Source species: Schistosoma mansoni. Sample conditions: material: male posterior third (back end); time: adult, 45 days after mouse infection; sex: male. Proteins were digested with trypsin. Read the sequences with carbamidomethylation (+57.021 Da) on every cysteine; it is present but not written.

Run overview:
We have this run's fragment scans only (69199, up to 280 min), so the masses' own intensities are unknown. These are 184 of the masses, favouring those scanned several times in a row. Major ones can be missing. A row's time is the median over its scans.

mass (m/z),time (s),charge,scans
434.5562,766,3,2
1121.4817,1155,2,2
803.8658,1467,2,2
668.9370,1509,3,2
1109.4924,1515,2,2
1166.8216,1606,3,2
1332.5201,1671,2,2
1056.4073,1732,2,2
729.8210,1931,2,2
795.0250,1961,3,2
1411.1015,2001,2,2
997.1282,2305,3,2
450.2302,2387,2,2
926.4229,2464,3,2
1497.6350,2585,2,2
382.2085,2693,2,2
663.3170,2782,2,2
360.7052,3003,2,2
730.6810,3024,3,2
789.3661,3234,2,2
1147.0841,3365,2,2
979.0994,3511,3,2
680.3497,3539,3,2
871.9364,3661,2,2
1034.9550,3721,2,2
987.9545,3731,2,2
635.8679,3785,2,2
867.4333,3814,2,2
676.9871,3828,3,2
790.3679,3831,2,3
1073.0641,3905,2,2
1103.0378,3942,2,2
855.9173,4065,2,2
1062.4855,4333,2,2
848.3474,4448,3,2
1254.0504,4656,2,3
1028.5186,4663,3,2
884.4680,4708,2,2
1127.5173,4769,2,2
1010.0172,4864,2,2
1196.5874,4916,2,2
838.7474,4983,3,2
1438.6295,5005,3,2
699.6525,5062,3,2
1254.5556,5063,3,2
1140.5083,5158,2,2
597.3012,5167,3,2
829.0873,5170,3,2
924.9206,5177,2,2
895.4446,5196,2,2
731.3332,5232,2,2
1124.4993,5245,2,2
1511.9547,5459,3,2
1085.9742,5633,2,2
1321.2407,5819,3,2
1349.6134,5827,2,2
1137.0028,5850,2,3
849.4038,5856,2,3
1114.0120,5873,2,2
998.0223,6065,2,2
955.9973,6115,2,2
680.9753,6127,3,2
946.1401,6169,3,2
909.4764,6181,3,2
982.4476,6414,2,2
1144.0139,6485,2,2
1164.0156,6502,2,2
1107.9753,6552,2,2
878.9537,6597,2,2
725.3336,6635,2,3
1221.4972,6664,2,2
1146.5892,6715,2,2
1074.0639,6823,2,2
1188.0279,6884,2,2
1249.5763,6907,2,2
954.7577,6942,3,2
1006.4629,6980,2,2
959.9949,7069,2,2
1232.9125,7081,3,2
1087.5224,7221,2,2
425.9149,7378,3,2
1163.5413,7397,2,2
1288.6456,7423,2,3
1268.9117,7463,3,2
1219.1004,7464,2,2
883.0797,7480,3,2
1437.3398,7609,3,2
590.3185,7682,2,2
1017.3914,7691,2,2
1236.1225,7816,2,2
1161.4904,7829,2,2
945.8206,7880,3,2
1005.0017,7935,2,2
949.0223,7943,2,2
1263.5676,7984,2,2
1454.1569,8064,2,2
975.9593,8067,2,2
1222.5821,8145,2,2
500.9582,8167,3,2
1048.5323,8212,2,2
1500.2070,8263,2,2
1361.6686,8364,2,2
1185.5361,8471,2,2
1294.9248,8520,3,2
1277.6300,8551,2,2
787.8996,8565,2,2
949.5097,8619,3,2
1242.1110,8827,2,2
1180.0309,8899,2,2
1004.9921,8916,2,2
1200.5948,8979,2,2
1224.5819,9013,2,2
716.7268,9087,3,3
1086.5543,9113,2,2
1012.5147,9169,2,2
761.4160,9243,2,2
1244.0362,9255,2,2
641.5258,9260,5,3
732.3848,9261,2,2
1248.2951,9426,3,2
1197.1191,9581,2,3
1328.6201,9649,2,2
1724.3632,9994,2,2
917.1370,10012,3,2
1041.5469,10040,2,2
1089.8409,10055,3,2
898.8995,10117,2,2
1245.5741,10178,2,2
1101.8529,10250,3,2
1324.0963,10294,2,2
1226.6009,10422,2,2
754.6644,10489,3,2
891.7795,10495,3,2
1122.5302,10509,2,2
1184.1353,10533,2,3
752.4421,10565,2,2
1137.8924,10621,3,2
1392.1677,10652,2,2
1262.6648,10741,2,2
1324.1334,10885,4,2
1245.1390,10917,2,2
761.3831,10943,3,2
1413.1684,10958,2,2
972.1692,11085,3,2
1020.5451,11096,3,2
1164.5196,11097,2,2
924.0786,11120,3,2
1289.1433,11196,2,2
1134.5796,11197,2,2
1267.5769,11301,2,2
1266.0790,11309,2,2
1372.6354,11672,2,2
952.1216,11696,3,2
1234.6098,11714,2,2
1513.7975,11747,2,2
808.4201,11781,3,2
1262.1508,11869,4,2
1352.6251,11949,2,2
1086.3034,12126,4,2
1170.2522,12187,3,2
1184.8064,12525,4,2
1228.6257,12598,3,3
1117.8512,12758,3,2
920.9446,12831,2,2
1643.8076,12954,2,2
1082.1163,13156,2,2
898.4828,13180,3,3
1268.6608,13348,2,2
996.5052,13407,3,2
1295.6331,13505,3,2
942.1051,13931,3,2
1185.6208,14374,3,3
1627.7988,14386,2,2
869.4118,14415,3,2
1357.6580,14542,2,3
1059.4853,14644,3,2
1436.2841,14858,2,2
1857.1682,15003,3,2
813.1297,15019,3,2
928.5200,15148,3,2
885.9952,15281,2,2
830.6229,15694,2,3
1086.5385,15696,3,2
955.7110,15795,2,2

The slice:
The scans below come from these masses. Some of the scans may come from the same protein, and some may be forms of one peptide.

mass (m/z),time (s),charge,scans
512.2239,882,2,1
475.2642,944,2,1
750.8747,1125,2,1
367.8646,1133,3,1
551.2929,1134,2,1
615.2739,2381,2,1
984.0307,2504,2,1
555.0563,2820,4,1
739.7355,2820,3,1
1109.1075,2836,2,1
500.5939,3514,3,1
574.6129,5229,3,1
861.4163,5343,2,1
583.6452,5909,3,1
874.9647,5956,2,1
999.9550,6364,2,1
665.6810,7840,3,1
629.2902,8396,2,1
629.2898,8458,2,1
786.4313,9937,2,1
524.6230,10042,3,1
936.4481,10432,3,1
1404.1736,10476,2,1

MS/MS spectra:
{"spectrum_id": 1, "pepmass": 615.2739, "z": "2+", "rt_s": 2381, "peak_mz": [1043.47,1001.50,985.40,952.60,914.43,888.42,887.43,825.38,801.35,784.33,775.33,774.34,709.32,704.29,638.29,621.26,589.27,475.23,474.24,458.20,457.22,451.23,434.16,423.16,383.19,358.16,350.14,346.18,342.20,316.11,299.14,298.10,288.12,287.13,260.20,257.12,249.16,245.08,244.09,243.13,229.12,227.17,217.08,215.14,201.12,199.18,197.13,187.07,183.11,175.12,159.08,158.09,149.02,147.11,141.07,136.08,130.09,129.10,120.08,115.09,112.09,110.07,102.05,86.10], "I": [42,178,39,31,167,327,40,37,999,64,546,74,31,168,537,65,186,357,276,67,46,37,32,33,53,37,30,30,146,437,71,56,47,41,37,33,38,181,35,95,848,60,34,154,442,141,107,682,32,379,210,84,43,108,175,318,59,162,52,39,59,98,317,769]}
Rank 1: ADEIYYGNER - 99%
Peak labels: [(175.12, "y1+"), (475.23, "y4+"), (638.29, "y5+"), (801.35, "y6+"), (914.43, "y7+"), (1043.47, "y8+"), (187.07, "b2+"), (316.11, "b3+"), (158.09, "y1-NH3+"), (287.13, "y2-NH3+"), (457.22, "y4-H2O+"), (458.20, "y4-NH3+"), (621.26, "y5-NH3+"), (784.33, "y6-NH3+"), (298.10, "b3-H2O+"), (159.08, "a2+"), (288.12, "a3+"), (215.14, "internal-EI-CO"), (217.08, "internal-DE-CO"), (243.13, "internal-EI"), (244.09, "internal-NE"), (245.08, "internal-DE"), (358.16, "internal-DEI"), (86.10, "immonium L/I"), (102.05, "immonium E"), (112.09, "immonium R-NH3"), (136.08, "immonium Y")]

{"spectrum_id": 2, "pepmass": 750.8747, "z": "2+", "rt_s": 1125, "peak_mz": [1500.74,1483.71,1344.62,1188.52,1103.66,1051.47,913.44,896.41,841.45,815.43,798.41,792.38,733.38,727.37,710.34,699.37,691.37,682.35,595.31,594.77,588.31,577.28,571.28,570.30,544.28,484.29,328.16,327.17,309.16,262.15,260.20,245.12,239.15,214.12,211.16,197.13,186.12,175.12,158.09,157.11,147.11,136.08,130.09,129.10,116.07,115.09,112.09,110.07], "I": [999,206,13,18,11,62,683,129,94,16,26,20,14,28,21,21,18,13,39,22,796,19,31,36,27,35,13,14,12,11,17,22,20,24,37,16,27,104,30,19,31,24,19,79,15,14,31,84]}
Rank 1: RVVENEADPTQSR - 99%
Peak labels: [(175.12, "y1+"), (262.15, "y2+"), (588.31, "y5+"), (484.29, "b4+"), (727.37, "b6+"), (798.41, "b7+"), (913.44, "b8+"), (157.11, "y1-H2O+"), (158.09, "y1-NH3+"), (245.12, "y2-NH3+"), (570.30, "y5-H2O+"), (571.28, "y5-NH3+"), (239.15, "b2-NH3+"), (710.34, "b6-NH3+"), (896.41, "b8-NH3+"), (699.37, "a6+"), (1500.74, "parent+"), (309.16, "internal-PTQ-H2O"), (327.17, "internal-PTQ"), (112.09, "immonium R-NH3")]

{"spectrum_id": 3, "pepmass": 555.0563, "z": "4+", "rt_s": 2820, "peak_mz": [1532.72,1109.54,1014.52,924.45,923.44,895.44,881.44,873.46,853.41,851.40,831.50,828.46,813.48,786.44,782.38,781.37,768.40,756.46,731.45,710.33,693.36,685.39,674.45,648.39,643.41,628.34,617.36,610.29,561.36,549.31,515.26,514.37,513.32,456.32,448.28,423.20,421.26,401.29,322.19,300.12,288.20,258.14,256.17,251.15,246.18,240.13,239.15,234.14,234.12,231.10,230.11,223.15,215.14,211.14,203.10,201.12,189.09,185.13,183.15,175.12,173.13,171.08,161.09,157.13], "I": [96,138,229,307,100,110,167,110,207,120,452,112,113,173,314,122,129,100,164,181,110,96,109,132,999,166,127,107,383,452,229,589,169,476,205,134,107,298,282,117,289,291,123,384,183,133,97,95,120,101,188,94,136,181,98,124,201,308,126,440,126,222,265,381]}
Rank 1: LHAVAGVTQKPNQSTNDPIVK - 99%
Peak labels: [(246.18, "y2+"), (456.32, "y4+"), (685.39, "y6+"), (786.44, "y7+"), (873.46, "y8+"), (251.15, "b2+"), (322.19, "b3+"), (421.26, "b4+"), (549.31, "b6+"), (648.39, "b7+"), (881.44, "b17++"), (223.15, "a2+")]

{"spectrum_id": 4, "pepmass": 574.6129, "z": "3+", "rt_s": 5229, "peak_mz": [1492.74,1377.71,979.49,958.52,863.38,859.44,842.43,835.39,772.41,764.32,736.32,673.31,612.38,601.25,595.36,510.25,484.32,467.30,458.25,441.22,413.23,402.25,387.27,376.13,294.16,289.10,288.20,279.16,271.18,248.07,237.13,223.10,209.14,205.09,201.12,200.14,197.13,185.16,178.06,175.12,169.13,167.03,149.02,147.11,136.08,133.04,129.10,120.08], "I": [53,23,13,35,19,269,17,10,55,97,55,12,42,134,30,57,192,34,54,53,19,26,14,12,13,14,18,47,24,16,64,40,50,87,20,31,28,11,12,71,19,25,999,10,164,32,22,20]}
Rank 1: HVGFCYVSCQPVIR - 99%
Peak labels: [(175.12, "y1+"), (288.20, "y2+"), (387.27, "y3+"), (484.32, "y4+"), (612.38, "y5+"), (772.41, "y6+"), (859.44, "y7+"), (958.52, "y8+"), (237.13, "b2+"), (294.16, "b3+"), (441.22, "b4+"), (601.25, "b5+"), (764.32, "b6+"), (863.38, "b7+"), (271.18, "y2-NH3+"), (467.30, "y4-NH3+"), (595.36, "y5-NH3+"), (209.14, "a2+"), (413.23, "a4+"), (736.32, "a6+"), (835.39, "a7+"), (169.13, "internal-PV-CO"), (197.13, "internal-PV"), (248.07, "internal-SC"), (289.10, "internal-CQ"), (376.13, "internal-SCQ"), (120.08, "immonium F"), (133.04, "immonium C(cam)"), (136.08, "immonium Y")]

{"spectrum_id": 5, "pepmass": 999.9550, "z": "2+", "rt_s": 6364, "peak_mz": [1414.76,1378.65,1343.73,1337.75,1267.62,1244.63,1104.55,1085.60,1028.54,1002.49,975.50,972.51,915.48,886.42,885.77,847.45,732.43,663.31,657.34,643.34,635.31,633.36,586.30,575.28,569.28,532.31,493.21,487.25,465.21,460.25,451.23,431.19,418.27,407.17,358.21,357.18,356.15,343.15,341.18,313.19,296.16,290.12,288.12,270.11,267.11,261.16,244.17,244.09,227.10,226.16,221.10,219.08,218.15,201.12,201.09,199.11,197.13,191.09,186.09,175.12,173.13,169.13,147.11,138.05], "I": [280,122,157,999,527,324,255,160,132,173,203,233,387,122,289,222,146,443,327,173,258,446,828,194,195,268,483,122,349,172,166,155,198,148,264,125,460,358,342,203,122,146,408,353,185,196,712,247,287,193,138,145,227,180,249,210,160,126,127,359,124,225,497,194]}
Rank 1: AESMANQYEQDVTNSIAK - 99%
Peak labels: [(147.11, "y1+"), (218.15, "y2+"), (418.27, "y4+"), (532.31, "y5+"), (633.36, "y6+"), (732.43, "y7+"), (847.45, "y8+"), (975.50, "y9+"), (1104.55, "y10+"), (1267.62, "y11+"), (201.09, "b2+"), (288.12, "b3+"), (201.12, "y2-NH3+"), (1378.65, "y12-NH3+"), (270.11, "b3-H2O+"), (290.12, "internal-SMA")]

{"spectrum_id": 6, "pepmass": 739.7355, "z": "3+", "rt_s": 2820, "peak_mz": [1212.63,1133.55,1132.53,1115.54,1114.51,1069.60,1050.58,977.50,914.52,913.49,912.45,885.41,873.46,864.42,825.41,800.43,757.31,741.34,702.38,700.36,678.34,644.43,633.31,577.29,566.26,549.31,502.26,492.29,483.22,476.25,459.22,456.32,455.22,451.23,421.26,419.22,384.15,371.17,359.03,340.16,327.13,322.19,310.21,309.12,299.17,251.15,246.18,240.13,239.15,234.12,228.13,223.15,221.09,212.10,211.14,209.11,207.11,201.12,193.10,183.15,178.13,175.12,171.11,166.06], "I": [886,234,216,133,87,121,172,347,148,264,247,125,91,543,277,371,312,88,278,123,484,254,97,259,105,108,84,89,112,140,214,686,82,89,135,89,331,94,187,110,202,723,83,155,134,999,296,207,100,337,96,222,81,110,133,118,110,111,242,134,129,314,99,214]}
The same neutral mass as scan 3, in a different charge state and at about the same time. Recurring here: that scan's b2+, b3+, b4+, b6+, y2+, y4+ and y8+.
Rank 1: LHAVAGVTQKPNQSTNDPIVK - 90%
Peak labels: [(246.18, "y2+"), (456.32, "y4+"), (873.46, "y8+"), (1212.63, "y11+"), (251.15, "b2+"), (322.19, "b3+"), (421.26, "b4+"), (492.29, "b5+"), (549.31, "b6+"), (977.50, "b19-H2O++"), (223.15, "a2+"), (228.13, "internal-VAG"), (299.17, "internal-AVAG"), (310.21, "internal-PIV"), (327.13, "internal-NDP"), (340.16, "internal-PNQ")]

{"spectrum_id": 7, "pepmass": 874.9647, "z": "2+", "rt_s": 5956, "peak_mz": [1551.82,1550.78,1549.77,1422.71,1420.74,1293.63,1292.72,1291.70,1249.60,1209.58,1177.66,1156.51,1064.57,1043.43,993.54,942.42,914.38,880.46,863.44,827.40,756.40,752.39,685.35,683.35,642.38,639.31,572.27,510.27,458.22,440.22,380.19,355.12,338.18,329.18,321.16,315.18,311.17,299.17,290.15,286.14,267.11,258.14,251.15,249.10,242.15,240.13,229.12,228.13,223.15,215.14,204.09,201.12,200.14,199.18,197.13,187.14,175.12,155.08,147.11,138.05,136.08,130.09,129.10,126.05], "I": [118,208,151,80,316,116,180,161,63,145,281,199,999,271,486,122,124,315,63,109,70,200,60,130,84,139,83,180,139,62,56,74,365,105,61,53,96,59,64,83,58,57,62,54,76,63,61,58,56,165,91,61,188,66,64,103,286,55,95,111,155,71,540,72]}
Rank 1: AKEENIALQLEATYR - 99%
Peak labels: [(175.12, "y1+"), (338.18, "y2+"), (510.27, "y4+"), (639.31, "y5+"), (752.39, "y6+"), (880.46, "y7+"), (993.54, "y8+"), (1064.57, "y9+"), (1177.66, "y10+"), (1291.70, "y11+"), (1420.74, "y12+"), (200.14, "b2+"), (329.18, "b3+"), (458.22, "b4+"), (572.27, "b5+"), (685.35, "b6+"), (756.40, "b7+"), (321.16, "y2-NH3+"), (311.17, "b3-H2O+"), (228.13, "internal-NI"), (240.13, "internal-KE-H2O"), (242.15, "internal-LQ"), (258.14, "internal-KE"), (299.17, "internal-NIA"), (136.08, "immonium Y")]

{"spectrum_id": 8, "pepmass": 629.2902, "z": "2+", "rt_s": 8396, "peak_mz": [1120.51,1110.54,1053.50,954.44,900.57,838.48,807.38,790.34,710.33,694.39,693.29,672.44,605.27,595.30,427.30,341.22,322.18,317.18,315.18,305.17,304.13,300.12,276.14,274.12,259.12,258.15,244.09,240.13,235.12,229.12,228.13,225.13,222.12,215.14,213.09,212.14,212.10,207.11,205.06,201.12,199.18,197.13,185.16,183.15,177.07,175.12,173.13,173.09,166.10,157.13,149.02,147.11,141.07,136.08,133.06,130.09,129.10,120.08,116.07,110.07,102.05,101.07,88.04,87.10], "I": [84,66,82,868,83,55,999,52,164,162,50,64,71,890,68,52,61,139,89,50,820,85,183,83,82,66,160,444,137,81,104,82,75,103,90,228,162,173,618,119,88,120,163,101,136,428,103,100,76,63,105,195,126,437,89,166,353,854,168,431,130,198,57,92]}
Rank 1: M(+15.99)GVFPDSWFR - 99%
Peak labels: [(175.12, "y1+"), (322.18, "y2+"), (595.30, "y4+"), (710.33, "y5+"), (807.38, "y6+"), (954.44, "y7+"), (1053.50, "y8+"), (1110.54, "y9+"), (205.06, "b2+"), (304.13, "b3+"), (693.29, "y5-NH3+"), (790.34, "y6-NH3+"), (141.07, "b2-CH4SO+"), (240.13, "b3-CH4SO+"), (177.07, "a2+"), (276.14, "a3+"), (213.09, "internal-PD"), (274.12, "internal-SW"), (300.12, "internal-PDS"), (88.04, "immonium D"), (120.08, "immonium F")]

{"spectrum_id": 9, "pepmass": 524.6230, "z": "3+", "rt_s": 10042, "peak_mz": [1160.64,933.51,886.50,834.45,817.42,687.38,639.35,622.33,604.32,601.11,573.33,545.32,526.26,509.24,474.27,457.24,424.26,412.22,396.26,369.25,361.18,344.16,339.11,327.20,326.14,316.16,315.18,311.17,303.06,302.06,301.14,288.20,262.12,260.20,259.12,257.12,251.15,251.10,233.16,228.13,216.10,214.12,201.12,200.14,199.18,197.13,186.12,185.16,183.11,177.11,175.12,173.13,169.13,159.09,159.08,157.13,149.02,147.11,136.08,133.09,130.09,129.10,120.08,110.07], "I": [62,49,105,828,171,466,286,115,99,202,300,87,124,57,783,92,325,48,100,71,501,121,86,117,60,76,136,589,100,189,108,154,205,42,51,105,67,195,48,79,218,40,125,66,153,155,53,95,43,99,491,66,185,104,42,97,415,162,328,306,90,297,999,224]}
Rank 1: TNPVNLVFNVIGER - 99%
Peak labels: [(175.12, "y1+"), (361.18, "y3+"), (474.27, "y4+"), (573.33, "y5+"), (687.38, "y6+"), (834.45, "y7+"), (933.51, "y8+"), (1160.64, "y10+"), (216.10, "b2+"), (412.22, "b4+"), (526.26, "b5+"), (639.35, "b6+"), (344.16, "y3-NH3+"), (457.24, "y4-NH3+"), (817.42, "y7-NH3+"), (509.24, "b5-NH3+"), (169.13, "internal-PV-CO"), (186.12, "internal-VN-CO"), (197.13, "internal-PV"), (200.14, "internal-NL-CO"), (214.12, "internal-VN"), (228.13, "internal-NL"), (262.12, "internal-FN"), (311.17, "internal-NPV"), (327.20, "internal-VNL"), (424.26, "internal-PVNL"), (120.08, "immonium F")]

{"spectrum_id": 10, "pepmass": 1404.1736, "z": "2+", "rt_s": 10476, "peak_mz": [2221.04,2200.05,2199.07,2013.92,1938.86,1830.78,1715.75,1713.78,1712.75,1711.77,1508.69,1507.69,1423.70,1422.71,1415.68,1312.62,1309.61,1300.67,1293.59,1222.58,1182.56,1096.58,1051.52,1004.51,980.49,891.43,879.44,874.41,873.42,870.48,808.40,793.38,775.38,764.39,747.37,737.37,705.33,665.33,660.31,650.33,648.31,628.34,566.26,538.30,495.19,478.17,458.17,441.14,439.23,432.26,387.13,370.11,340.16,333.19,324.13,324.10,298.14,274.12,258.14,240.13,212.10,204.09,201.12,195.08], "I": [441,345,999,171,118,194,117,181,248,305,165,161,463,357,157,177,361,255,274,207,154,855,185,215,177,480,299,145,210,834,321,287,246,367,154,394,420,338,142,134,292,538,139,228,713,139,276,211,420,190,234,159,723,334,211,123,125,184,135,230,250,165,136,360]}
Rank 1: GHEGNPLSVLCEVDGFPEPNQVVWK - 99%
Peak labels: [(333.19, "y2+"), (432.26, "y3+"), (870.48, "y7+"), (1096.58, "y9+"), (1300.67, "y11+"), (1415.68, "y12+"), (324.13, "b3+"), (495.19, "b5+"), (705.33, "b7+"), (891.43, "b9+"), (1004.51, "b10+"), (1293.59, "b12+"), (1507.69, "b14+"), (1711.77, "b16+"), (2199.07, "y19-NH3+"), (478.17, "b5-NH3+"), (873.42, "b9-H2O+"), (874.41, "b9-NH3+"), (340.16, "internal-PNQ"), (439.23, "internal-PNQV"), (538.30, "internal-PNQVV"), (566.26, "internal-PEPNQ"), (665.33, "internal-PEPNQV"), (1508.69, "b14+ M+1")]

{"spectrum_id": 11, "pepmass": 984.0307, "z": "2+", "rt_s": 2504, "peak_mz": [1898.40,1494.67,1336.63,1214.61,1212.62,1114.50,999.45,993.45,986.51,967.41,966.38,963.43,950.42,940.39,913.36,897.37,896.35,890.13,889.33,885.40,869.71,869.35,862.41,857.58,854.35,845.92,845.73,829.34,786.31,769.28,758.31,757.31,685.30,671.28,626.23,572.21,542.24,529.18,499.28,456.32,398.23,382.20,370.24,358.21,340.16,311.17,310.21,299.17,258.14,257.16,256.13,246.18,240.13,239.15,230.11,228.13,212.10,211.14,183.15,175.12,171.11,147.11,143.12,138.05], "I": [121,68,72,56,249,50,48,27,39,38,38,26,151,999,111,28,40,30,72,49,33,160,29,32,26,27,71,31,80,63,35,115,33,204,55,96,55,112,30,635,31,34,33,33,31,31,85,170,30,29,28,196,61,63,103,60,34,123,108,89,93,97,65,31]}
Against scan 6, this peptide measures about 250.14 Da lighter. Shared peaks include that scan's y2+, y4+ and y11+. Moved by the same mass: scan 6's b4+ to 171.11 (b2+ here), b6+ to 299.17 (b4+ here).
Rank 1: AVAGVTQKPNQSTNDPIVK - 85%
Peak labels: [(147.11, "y1+"), (246.18, "y2+"), (456.32, "y4+"), (1212.62, "y11+"), (171.11, "b2+"), (299.17, "b4+"), (398.23, "b5+"), (143.12, "a2+"), (370.24, "a5+"), (228.13, "internal-VAG"), (240.13, "internal-GVT-H2O"), (258.14, "internal-GVT"), (310.21, "internal-PIV"), (340.16, "internal-PNQ"), (358.21, "internal-TQK")]

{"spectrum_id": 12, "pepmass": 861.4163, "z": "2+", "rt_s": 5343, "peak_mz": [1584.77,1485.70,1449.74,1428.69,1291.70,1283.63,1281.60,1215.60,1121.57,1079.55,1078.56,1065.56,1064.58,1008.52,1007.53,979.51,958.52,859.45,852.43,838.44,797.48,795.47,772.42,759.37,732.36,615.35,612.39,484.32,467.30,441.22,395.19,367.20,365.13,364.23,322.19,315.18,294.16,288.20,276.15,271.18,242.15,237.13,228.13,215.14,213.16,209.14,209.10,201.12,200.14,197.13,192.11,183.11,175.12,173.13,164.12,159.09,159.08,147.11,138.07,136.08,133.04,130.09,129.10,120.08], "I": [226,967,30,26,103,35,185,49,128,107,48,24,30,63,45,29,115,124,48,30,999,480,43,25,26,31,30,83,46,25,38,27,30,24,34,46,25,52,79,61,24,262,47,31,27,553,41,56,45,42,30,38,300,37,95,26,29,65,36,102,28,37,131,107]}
Same neutral mass as scan 4, at another charge, but 2 min later. Recurring here: scan 4's b4+, y1+, y2+, y4+, y5+, y6+, y7+ and y8+.
Rank 1: HVGFCYVSCQPVIR - 99%
Peak labels: [(175.12, "y1+"), (288.20, "y2+"), (484.32, "y4+"), (612.39, "y5+"), (772.42, "y6+"), (859.45, "y7+"), (958.52, "y8+"), (1121.57, "y9+"), (1281.60, "y10+"), (1428.69, "y11+"), (1485.70, "y12+"), (1584.77, "y13+"), (237.13, "b2+"), (294.16, "b3+"), (441.22, "b4+"), (271.18, "y2-NH3+"), (467.30, "y4-NH3+"), (276.15, "b3-H2O+"), (209.14, "a2+"), (197.13, "internal-PV"), (213.16, "internal-VI"), (365.13, "internal-GFC"), (120.08, "immonium F"), (133.04, "immonium C(cam)"), (136.08, "immonium Y")]

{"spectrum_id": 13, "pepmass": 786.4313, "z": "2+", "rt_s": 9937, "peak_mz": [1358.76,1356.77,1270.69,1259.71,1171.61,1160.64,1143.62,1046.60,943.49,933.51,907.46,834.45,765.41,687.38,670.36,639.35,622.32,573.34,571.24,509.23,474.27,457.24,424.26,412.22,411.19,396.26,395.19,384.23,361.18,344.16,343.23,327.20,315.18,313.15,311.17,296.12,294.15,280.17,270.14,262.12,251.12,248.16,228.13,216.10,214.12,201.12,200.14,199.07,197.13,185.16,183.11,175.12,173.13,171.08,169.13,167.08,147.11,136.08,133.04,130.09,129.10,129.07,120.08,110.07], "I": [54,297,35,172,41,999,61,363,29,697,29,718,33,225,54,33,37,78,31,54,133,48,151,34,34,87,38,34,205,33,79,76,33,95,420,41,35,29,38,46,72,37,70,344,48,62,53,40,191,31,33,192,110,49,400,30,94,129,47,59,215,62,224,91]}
The same neutral mass as scan 9, in a different charge state, but 2 min earlier. The peaks in common include that scan's y1+, y3+, y4+, y5+, y6+, y7+, y8+ and y10+.
Rank 1: TNPVNLVFNVIGER - 99%
Peak labels: [(175.12, "y1+"), (361.18, "y3+"), (474.27, "y4+"), (573.34, "y5+"), (687.38, "y6+"), (834.45, "y7+"), (933.51, "y8+"), (1046.60, "y9+"), (1160.64, "y10+"), (1259.71, "y11+"), (1356.77, "y12+"), (216.10, "b2+"), (313.15, "b3+"), (412.22, "b4+"), (639.35, "b6+"), (344.16, "y3-NH3+"), (457.24, "y4-NH3+"), (1143.62, "y10-NH3+"), (199.07, "b2-NH3+"), (296.12, "b3-NH3+"), (395.19, "b4-NH3+"), (509.23, "b5-NH3+"), (622.32, "b6-NH3+"), (384.23, "a4+"), (169.13, "internal-PV-CO"), (197.13, "internal-PV"), (200.14, "internal-NL-CO"), (214.12, "internal-VN"), (228.13, "internal-NL"), (262.12, "internal-FN"), (311.17, "internal-NPV"), (327.20, "internal-VNL"), (424.26, "internal-PVNL"), (120.08, "immonium F")]

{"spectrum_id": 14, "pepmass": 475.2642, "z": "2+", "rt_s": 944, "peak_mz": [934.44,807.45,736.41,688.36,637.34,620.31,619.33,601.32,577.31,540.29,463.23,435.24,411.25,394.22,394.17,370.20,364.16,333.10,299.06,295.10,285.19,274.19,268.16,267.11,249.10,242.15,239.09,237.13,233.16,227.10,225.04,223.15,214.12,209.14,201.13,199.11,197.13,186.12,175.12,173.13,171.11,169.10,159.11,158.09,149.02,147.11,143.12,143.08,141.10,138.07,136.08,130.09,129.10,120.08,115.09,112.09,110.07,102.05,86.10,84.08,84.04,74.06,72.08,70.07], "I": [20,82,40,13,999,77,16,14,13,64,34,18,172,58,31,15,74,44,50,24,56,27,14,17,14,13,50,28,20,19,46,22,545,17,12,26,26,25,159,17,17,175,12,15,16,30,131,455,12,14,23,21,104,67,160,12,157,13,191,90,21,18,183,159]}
Rank 1: AAAVPEHVR - 99%
Peak labels: [(175.12, "y1+"), (274.19, "y2+"), (411.25, "y3+"), (540.29, "y4+"), (637.34, "y5+"), (736.41, "y6+"), (807.45, "y7+"), (143.08, "b2+"), (214.12, "b3+"), (158.09, "y1-NH3+"), (394.22, "y3-NH3+"), (619.33, "y5-H2O+"), (620.31, "y5-NH3+"), (115.09, "a2+"), (186.12, "a3+"), (143.12, "internal-AV-CO"), (171.11, "internal-AV"), (197.13, "internal-VP"), (199.11, "internal-PE-CO"), (209.14, "internal-HV-CO"), (227.10, "internal-PE"), (237.13, "internal-HV"), (242.15, "internal-AAV"), (249.10, "internal-EH-H2O"), (267.11, "internal-EH"), (268.16, "internal-AVP"), (364.16, "internal-PEH"), (463.23, "internal-VPEH"), (70.07, "immonium P"), (72.08, "immonium V"), (84.04, "immonium E-H2O"), (102.05, "immonium E"), (110.07, "immonium H"), (112.09, "immonium R-NH3")]

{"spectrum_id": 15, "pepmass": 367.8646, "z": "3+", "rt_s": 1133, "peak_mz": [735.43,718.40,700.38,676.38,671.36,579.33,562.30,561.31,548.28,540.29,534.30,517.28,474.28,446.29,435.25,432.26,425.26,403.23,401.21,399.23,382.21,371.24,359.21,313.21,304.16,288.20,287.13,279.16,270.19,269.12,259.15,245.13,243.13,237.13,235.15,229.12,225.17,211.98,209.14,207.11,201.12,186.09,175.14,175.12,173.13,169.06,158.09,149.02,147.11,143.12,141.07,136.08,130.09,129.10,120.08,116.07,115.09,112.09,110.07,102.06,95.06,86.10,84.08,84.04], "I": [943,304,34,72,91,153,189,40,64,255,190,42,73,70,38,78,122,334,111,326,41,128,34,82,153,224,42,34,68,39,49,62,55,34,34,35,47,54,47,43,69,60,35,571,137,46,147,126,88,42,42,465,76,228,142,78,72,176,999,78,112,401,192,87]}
Rank 1: RLEYHVER - 99%
Peak labels: [(175.12, "y1+"), (304.16, "y2+"), (403.23, "y3+"), (540.29, "y4+"), (270.19, "b2+"), (399.23, "b3+"), (562.30, "b4+"), (158.09, "y1-NH3+"), (287.13, "y2-NH3+"), (382.21, "b3-NH3+"), (371.24, "a3+"), (534.30, "a4+"), (201.12, "internal-VE-CO"), (209.14, "internal-HV-CO"), (229.12, "internal-VE"), (237.13, "internal-HV"), (243.13, "internal-LE"), (84.04, "immonium E-H2O"), (86.10, "immonium L/I"), (102.06, "immonium E"), (110.07, "immonium H"), (112.09, "immonium R-NH3"), (136.08, "immonium Y")]

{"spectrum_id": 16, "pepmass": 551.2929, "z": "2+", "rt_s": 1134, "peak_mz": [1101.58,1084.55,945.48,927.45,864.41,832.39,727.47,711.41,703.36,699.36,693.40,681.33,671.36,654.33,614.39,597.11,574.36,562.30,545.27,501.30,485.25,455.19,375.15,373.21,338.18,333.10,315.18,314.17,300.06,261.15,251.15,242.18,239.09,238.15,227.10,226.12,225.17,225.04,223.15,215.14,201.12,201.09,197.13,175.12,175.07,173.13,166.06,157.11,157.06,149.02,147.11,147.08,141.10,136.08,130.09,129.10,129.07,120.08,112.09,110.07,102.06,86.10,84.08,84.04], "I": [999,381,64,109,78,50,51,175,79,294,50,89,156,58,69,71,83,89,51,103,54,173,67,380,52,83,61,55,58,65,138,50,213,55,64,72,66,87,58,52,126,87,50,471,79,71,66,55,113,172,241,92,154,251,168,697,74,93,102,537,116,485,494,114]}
Rank 1: RLEYHVER - 99%
Peak labels: [(175.12, "y1+"), (703.36, "y5+"), (832.39, "y6+"), (945.48, "y7+"), (562.30, "b4+"), (699.36, "b5+"), (157.11, "y1-H2O+"), (545.27, "b4-NH3+"), (671.36, "a5+"), (1101.58, "parent+"), (84.04, "immonium E-H2O"), (86.10, "immonium L/I"), (102.06, "immonium E"), (110.07, "immonium H"), (112.09, "immonium R-NH3"), (136.08, "immonium Y")]
Probably mixed in: SSAEIIKPEK/2 at m/z 551.31, with y1+ 147.11, b2+ 175.07, y3+ 373.21, b4+ 375.15, y4+ 501.30, y6+ 727.47

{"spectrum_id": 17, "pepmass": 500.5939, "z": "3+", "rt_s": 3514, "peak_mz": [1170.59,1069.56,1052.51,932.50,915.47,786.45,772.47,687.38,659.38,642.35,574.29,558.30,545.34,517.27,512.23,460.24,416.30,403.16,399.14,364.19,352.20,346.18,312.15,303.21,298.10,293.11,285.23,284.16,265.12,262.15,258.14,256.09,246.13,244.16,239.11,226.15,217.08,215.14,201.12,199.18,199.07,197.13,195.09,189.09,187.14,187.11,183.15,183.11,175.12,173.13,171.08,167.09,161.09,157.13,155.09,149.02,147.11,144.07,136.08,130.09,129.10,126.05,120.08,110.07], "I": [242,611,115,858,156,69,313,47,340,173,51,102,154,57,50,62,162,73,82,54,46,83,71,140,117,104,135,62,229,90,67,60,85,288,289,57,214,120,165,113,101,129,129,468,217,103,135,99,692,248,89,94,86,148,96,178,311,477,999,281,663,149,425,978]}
Rank 1: DTLTHCINELKR - 99%
Peak labels: [(175.12, "y1+"), (303.21, "y2+"), (416.30, "y3+"), (545.34, "y4+"), (659.38, "y5+"), (772.47, "y6+"), (932.50, "y7+"), (1069.56, "y8+"), (642.35, "y10++"), (217.08, "b2+"), (915.47, "y7-NH3+"), (199.07, "b2-H2O+"), (312.15, "b3-H2O+"), (189.09, "a2+"), (187.14, "internal-TL-CO"), (197.13, "internal-TL-H2O"), (215.14, "internal-TL"), (239.11, "internal-TH"), (298.10, "internal-HC"), (352.20, "internal-LTH"), (399.14, "internal-THC"), (512.23, "internal-LTHC"), (110.07, "immonium H")]

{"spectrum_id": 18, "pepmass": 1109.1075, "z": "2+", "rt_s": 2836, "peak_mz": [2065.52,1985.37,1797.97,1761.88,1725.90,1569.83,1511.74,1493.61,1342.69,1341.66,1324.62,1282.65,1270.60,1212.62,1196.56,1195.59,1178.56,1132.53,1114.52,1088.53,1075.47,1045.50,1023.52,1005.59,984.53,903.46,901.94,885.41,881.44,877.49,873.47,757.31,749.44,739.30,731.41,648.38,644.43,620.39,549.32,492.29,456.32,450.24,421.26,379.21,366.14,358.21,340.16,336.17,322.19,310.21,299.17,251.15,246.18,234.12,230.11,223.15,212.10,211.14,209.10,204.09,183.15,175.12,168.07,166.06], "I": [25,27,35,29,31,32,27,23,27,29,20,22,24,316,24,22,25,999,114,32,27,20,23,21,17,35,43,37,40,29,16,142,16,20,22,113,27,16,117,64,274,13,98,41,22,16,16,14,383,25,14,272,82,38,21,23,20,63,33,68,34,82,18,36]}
Same neutral mass as scan 3, at another charge and at about the same time. Recurring here: that scan's b3+, b4+, b6+, b7+, b17++, y2+, y4+ and y8+.
Rank 1: LHAVAGVTQKPNQSTNDPIVK - 99%
Peak labels: [(246.18, "y2+"), (456.32, "y4+"), (873.47, "y8+"), (1212.62, "y11+"), (1569.83, "y14+"), (1725.90, "y16+"), (251.15, "b2+"), (322.19, "b3+"), (421.26, "b4+"), (492.29, "b5+"), (549.32, "b6+"), (648.38, "b7+"), (749.44, "b8+"), (877.49, "b9+"), (1005.59, "b10+"), (1761.88, "b17+"), (881.44, "b17++"), (1195.59, "y11-NH3+"), (731.41, "b8-H2O+"), (223.15, "a2+"), (620.39, "a7+"), (183.15, "internal-PI-CO"), (209.10, "internal-HA"), (211.14, "internal-PI"), (212.10, "internal-PN"), (230.11, "internal-TQ"), (299.17, "internal-AVAG"), (310.21, "internal-PIV"), (340.16, "internal-PNQ"), (358.21, "internal-TQK"), (379.21, "internal-HAVA")]

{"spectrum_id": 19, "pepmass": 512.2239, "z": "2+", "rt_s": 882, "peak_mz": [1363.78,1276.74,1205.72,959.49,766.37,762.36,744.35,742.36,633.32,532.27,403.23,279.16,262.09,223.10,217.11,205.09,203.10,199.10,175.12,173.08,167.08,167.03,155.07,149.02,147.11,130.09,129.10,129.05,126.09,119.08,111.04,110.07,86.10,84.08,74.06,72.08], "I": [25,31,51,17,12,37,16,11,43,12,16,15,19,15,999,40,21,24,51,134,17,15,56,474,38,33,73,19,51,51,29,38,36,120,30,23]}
Rank 1: TCETEVER - 90%
Peak labels: [(175.12, "y1+"), (403.23, "y3+"), (532.27, "y4+"), (633.32, "y5+"), (762.36, "y6+"), (262.09, "b2+"), (744.35, "y6-H2O+"), (74.06, "a1+"), (72.08, "immonium V")]

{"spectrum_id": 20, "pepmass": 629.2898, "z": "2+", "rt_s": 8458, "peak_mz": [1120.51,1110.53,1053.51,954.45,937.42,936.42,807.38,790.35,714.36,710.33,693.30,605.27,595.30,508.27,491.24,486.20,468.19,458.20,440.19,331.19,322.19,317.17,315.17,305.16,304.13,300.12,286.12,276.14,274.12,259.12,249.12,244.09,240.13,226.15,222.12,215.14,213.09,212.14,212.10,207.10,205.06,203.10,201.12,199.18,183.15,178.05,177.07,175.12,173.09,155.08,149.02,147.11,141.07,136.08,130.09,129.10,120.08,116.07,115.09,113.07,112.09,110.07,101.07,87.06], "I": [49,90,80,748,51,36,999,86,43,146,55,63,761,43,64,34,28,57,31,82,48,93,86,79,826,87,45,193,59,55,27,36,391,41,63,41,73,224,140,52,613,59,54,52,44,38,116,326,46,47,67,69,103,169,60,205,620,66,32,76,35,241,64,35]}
Same precursor as scan 8. The peaks in common include scan 8's y1+, y2+, y4+, y5+, y6+, y7+, y8+ and y9+.
Rank 1: M(+15.99)GVFPDSWFR - 99%
Peak labels: [(175.12, "y1+"), (322.19, "y2+"), (508.27, "y3+"), (595.30, "y4+"), (710.33, "y5+"), (807.38, "y6+"), (954.45, "y7+"), (1053.51, "y8+"), (1110.53, "y9+"), (205.06, "b2+"), (304.13, "b3+"), (305.16, "y2-NH3+"), (491.24, "y3-NH3+"), (693.30, "y5-NH3+"), (790.35, "y6-NH3+"), (937.42, "y7-NH3+"), (141.07, "b2-CH4SO+"), (240.13, "b3-CH4SO+"), (286.12, "b3-H2O+"), (177.07, "a2+"), (276.14, "a3+"), (213.09, "internal-PD"), (274.12, "internal-SW"), (300.12, "internal-PDS"), (486.20, "internal-PDSW"), (112.09, "immonium R-NH3"), (120.08, "immonium F")]

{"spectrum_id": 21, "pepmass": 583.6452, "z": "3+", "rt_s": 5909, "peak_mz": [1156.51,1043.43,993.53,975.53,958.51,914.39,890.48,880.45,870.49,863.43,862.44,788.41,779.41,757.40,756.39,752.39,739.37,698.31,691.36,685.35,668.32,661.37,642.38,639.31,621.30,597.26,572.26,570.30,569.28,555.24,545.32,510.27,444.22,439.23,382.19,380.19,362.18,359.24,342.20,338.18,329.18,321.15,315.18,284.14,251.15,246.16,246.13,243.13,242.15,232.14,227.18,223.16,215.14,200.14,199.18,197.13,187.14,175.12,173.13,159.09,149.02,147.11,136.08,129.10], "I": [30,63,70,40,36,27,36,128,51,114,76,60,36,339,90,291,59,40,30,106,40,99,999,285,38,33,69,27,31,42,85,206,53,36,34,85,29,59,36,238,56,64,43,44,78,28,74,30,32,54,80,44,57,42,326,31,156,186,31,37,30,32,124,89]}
Same neutral mass as scan 7, in a different charge state. The peaks in common include scan 7's b7+, y1+, y2+, y4+, y5+, y6+, y7+ and y8+.
Rank 1: AKEENIALQLEATYR - 99%
Peak labels: [(175.12, "y1+"), (338.18, "y2+"), (439.23, "y3+"), (510.27, "y4+"), (639.31, "y5+"), (752.39, "y6+"), (880.45, "y7+"), (993.53, "y8+"), (200.14, "b2+"), (329.18, "b3+"), (572.26, "b5+"), (685.35, "b6+"), (756.39, "b7+"), (321.15, "y2-NH3+"), (621.30, "y5-H2O+"), (862.44, "y7-H2O+"), (863.43, "y7-NH3+"), (975.53, "y8-H2O+"), (555.24, "b5-NH3+"), (668.32, "b6-NH3+"), (739.37, "b7-NH3+"), (242.15, "internal-LQ"), (243.13, "internal-LE"), (136.08, "immonium Y")]
Probably mixed in: TLLEHIESETSGDYR/3 at m/z 583.95, with b2+ 215.14, y5+ 597.26, y6+ 698.31, y8+ 914.39, y9+ 1043.43, y10+ 1156.51

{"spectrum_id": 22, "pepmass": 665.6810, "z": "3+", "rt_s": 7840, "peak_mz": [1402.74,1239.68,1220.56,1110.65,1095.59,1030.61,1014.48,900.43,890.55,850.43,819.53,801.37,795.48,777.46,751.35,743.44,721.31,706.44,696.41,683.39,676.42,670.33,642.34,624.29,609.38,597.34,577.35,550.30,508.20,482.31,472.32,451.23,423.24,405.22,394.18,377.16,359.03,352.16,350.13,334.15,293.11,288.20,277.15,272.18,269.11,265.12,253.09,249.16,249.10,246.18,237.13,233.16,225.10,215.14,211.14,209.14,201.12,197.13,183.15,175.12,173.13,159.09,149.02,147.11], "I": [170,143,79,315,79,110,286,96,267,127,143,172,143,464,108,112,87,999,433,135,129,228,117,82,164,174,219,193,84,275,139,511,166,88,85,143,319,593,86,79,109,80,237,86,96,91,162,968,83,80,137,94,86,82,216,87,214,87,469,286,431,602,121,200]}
Rank 1: YIQQHMVNWVVDHVVK - 99%
Peak labels: [(147.11, "y1+"), (246.18, "y2+"), (173.13, "y3++"), (482.31, "y4+"), (597.34, "y5+"), (696.41, "y6+"), (1095.59, "y9+"), (277.15, "b2+"), (405.22, "b3+"), (670.33, "b5+"), (801.37, "b6+"), (900.43, "b7+"), (1014.48, "b8+"), (777.46, "y7-H2O+"), (249.16, "a2+"), (642.34, "a5+"), (352.16, "internal-VDH"), (394.18, "internal-QQH"), (451.23, "internal-VVDH"), (159.09, "immonium W")]

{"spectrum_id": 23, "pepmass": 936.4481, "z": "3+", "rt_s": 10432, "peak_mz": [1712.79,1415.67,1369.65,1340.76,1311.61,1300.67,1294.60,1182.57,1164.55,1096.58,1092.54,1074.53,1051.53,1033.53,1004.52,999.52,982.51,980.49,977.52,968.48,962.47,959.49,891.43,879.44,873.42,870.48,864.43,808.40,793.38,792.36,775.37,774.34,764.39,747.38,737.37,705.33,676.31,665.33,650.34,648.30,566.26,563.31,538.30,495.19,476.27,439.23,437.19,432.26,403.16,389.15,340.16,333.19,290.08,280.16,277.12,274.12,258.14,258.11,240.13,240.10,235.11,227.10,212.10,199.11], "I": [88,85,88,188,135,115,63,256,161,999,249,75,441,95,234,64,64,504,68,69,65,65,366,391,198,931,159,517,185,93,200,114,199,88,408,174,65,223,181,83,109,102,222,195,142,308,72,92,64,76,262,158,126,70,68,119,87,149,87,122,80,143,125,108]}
Same neutral mass as scan 10, in a different charge state. The peaks in common include scan 10's b7+, b9+, b10+, y2+, y3+, y7+, y9+ and y11+.
Rank 1: GHEGNPLSVLCEVDGFPEPNQVVWK - 99%
Peak labels: [(333.19, "y2+"), (432.26, "y3+"), (870.48, "y7+"), (999.52, "y8+"), (1096.58, "y9+"), (1300.67, "y11+"), (495.19, "b5+"), (705.33, "b7+"), (792.36, "b8+"), (891.43, "b9+"), (1004.52, "b10+"), (1164.55, "b11+"), (982.51, "y8-NH3+"), (873.42, "b9-H2O+"), (340.16, "internal-PNQ"), (389.15, "internal-CEV"), (439.23, "internal-PNQV"), (538.30, "internal-PNQVV"), (566.26, "internal-PEPNQ")]
Probably mixed in: EKLCYVALDFEQEMATAASSSSLEK/3 at m/z 936.44, with b2+ 258.14, y4+ 476.27, y6+ 650.34, y7+ 737.37, y8+ 808.40, b7+ 864.43, y9+ 879.44, b8+ 977.52, y10+ 980.49, y11+ 1051.53, b9+ 1092.54, y12+ 1182.57, y13+ 1311.61

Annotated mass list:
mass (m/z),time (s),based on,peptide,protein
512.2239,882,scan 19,TCETEVER,ATP synthase subunit b (G4VJX8)
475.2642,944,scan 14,AAAVPEHVR,ATP synthase subunit b (G4VJX8)
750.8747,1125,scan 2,RVVENEADPTQSR,Ig domain-containing protein (C4Q5U5)
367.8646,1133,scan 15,RLEYHVER,ATP synthase subunit b (G4VJX8)
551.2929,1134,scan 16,RLEYHVER,ATP synthase subunit b (G4VJX8)
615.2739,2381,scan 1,ADEIYYGNER,ATP synthase subunit b (G4VJX8)
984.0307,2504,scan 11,AVAGVTQKPNQSTNDPIVK,ATP synthase subunit b (G4VJX8)
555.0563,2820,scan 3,LHAVAGVTQKPNQSTNDPIVK,ATP synthase subunit b (G4VJX8)
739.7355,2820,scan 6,LHAVAGVTQKPNQSTNDPIVK,ATP synthase subunit b (G4VJX8)
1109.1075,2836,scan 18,LHAVAGVTQKPNQSTNDPIVK,ATP synthase subunit b (G4VJX8)
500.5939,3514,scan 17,DTLTHCINELKR,ATP synthase subunit b (G4VJX8)
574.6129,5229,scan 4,HVGFCYVSCQPVIR,Ig domain-containing protein (C4Q5U5)
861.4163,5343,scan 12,HVGFCYVSCQPVIR,Ig domain-containing protein (C4Q5U5)
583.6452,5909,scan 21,AKEENIALQLEATYR,ATP synthase subunit b (G4VJX8)
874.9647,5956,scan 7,AKEENIALQLEATYR,ATP synthase subunit b (G4VJX8)
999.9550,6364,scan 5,AESMANQYEQDVTNSIAK,ATP synthase subunit b (G4VJX8)
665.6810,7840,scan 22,YIQQHMVNWVVDHVVK,ATP synthase subunit b (G4VJX8)
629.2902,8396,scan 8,M(+15.99)GVFPDSWFR,ATP synthase subunit b (G4VJX8)
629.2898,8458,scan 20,M(+15.99)GVFPDSWFR,ATP synthase subunit b (G4VJX8)
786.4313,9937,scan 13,TNPVNLVFNVIGER,Ig domain-containing protein (C4Q5U5)
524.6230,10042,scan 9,TNPVNLVFNVIGER,Ig domain-containing protein (C4Q5U5)
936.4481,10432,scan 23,GHEGNPLSVLCEVDGFPEPNQVVWK,Ig domain-containing protein (C4Q5U5)
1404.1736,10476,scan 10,GHEGNPLSVLCEVDGFPEPNQVVWK,Ig domain-containing protein (C4Q5U5)

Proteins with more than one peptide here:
- Scans 1, 3, 5, 6, 7, 8, 11, 14, 15, 16, 17, 18, 19, 20, 21 and 22: 11 peptides of ATP synthase subunit b (G4VJX8). These scans cover residues 26-64, 68-77, 96-105, 193-224, 237-244, 251-266 and 275-286 of its 297 residues.
- Scans 2, 4, 9, 10, 12, 13 and 23: 4 peptides of Ig domain-containing protein (C4Q5U5). These scans cover residues 49-62, 129-142 and 150-187 of its 291 residues.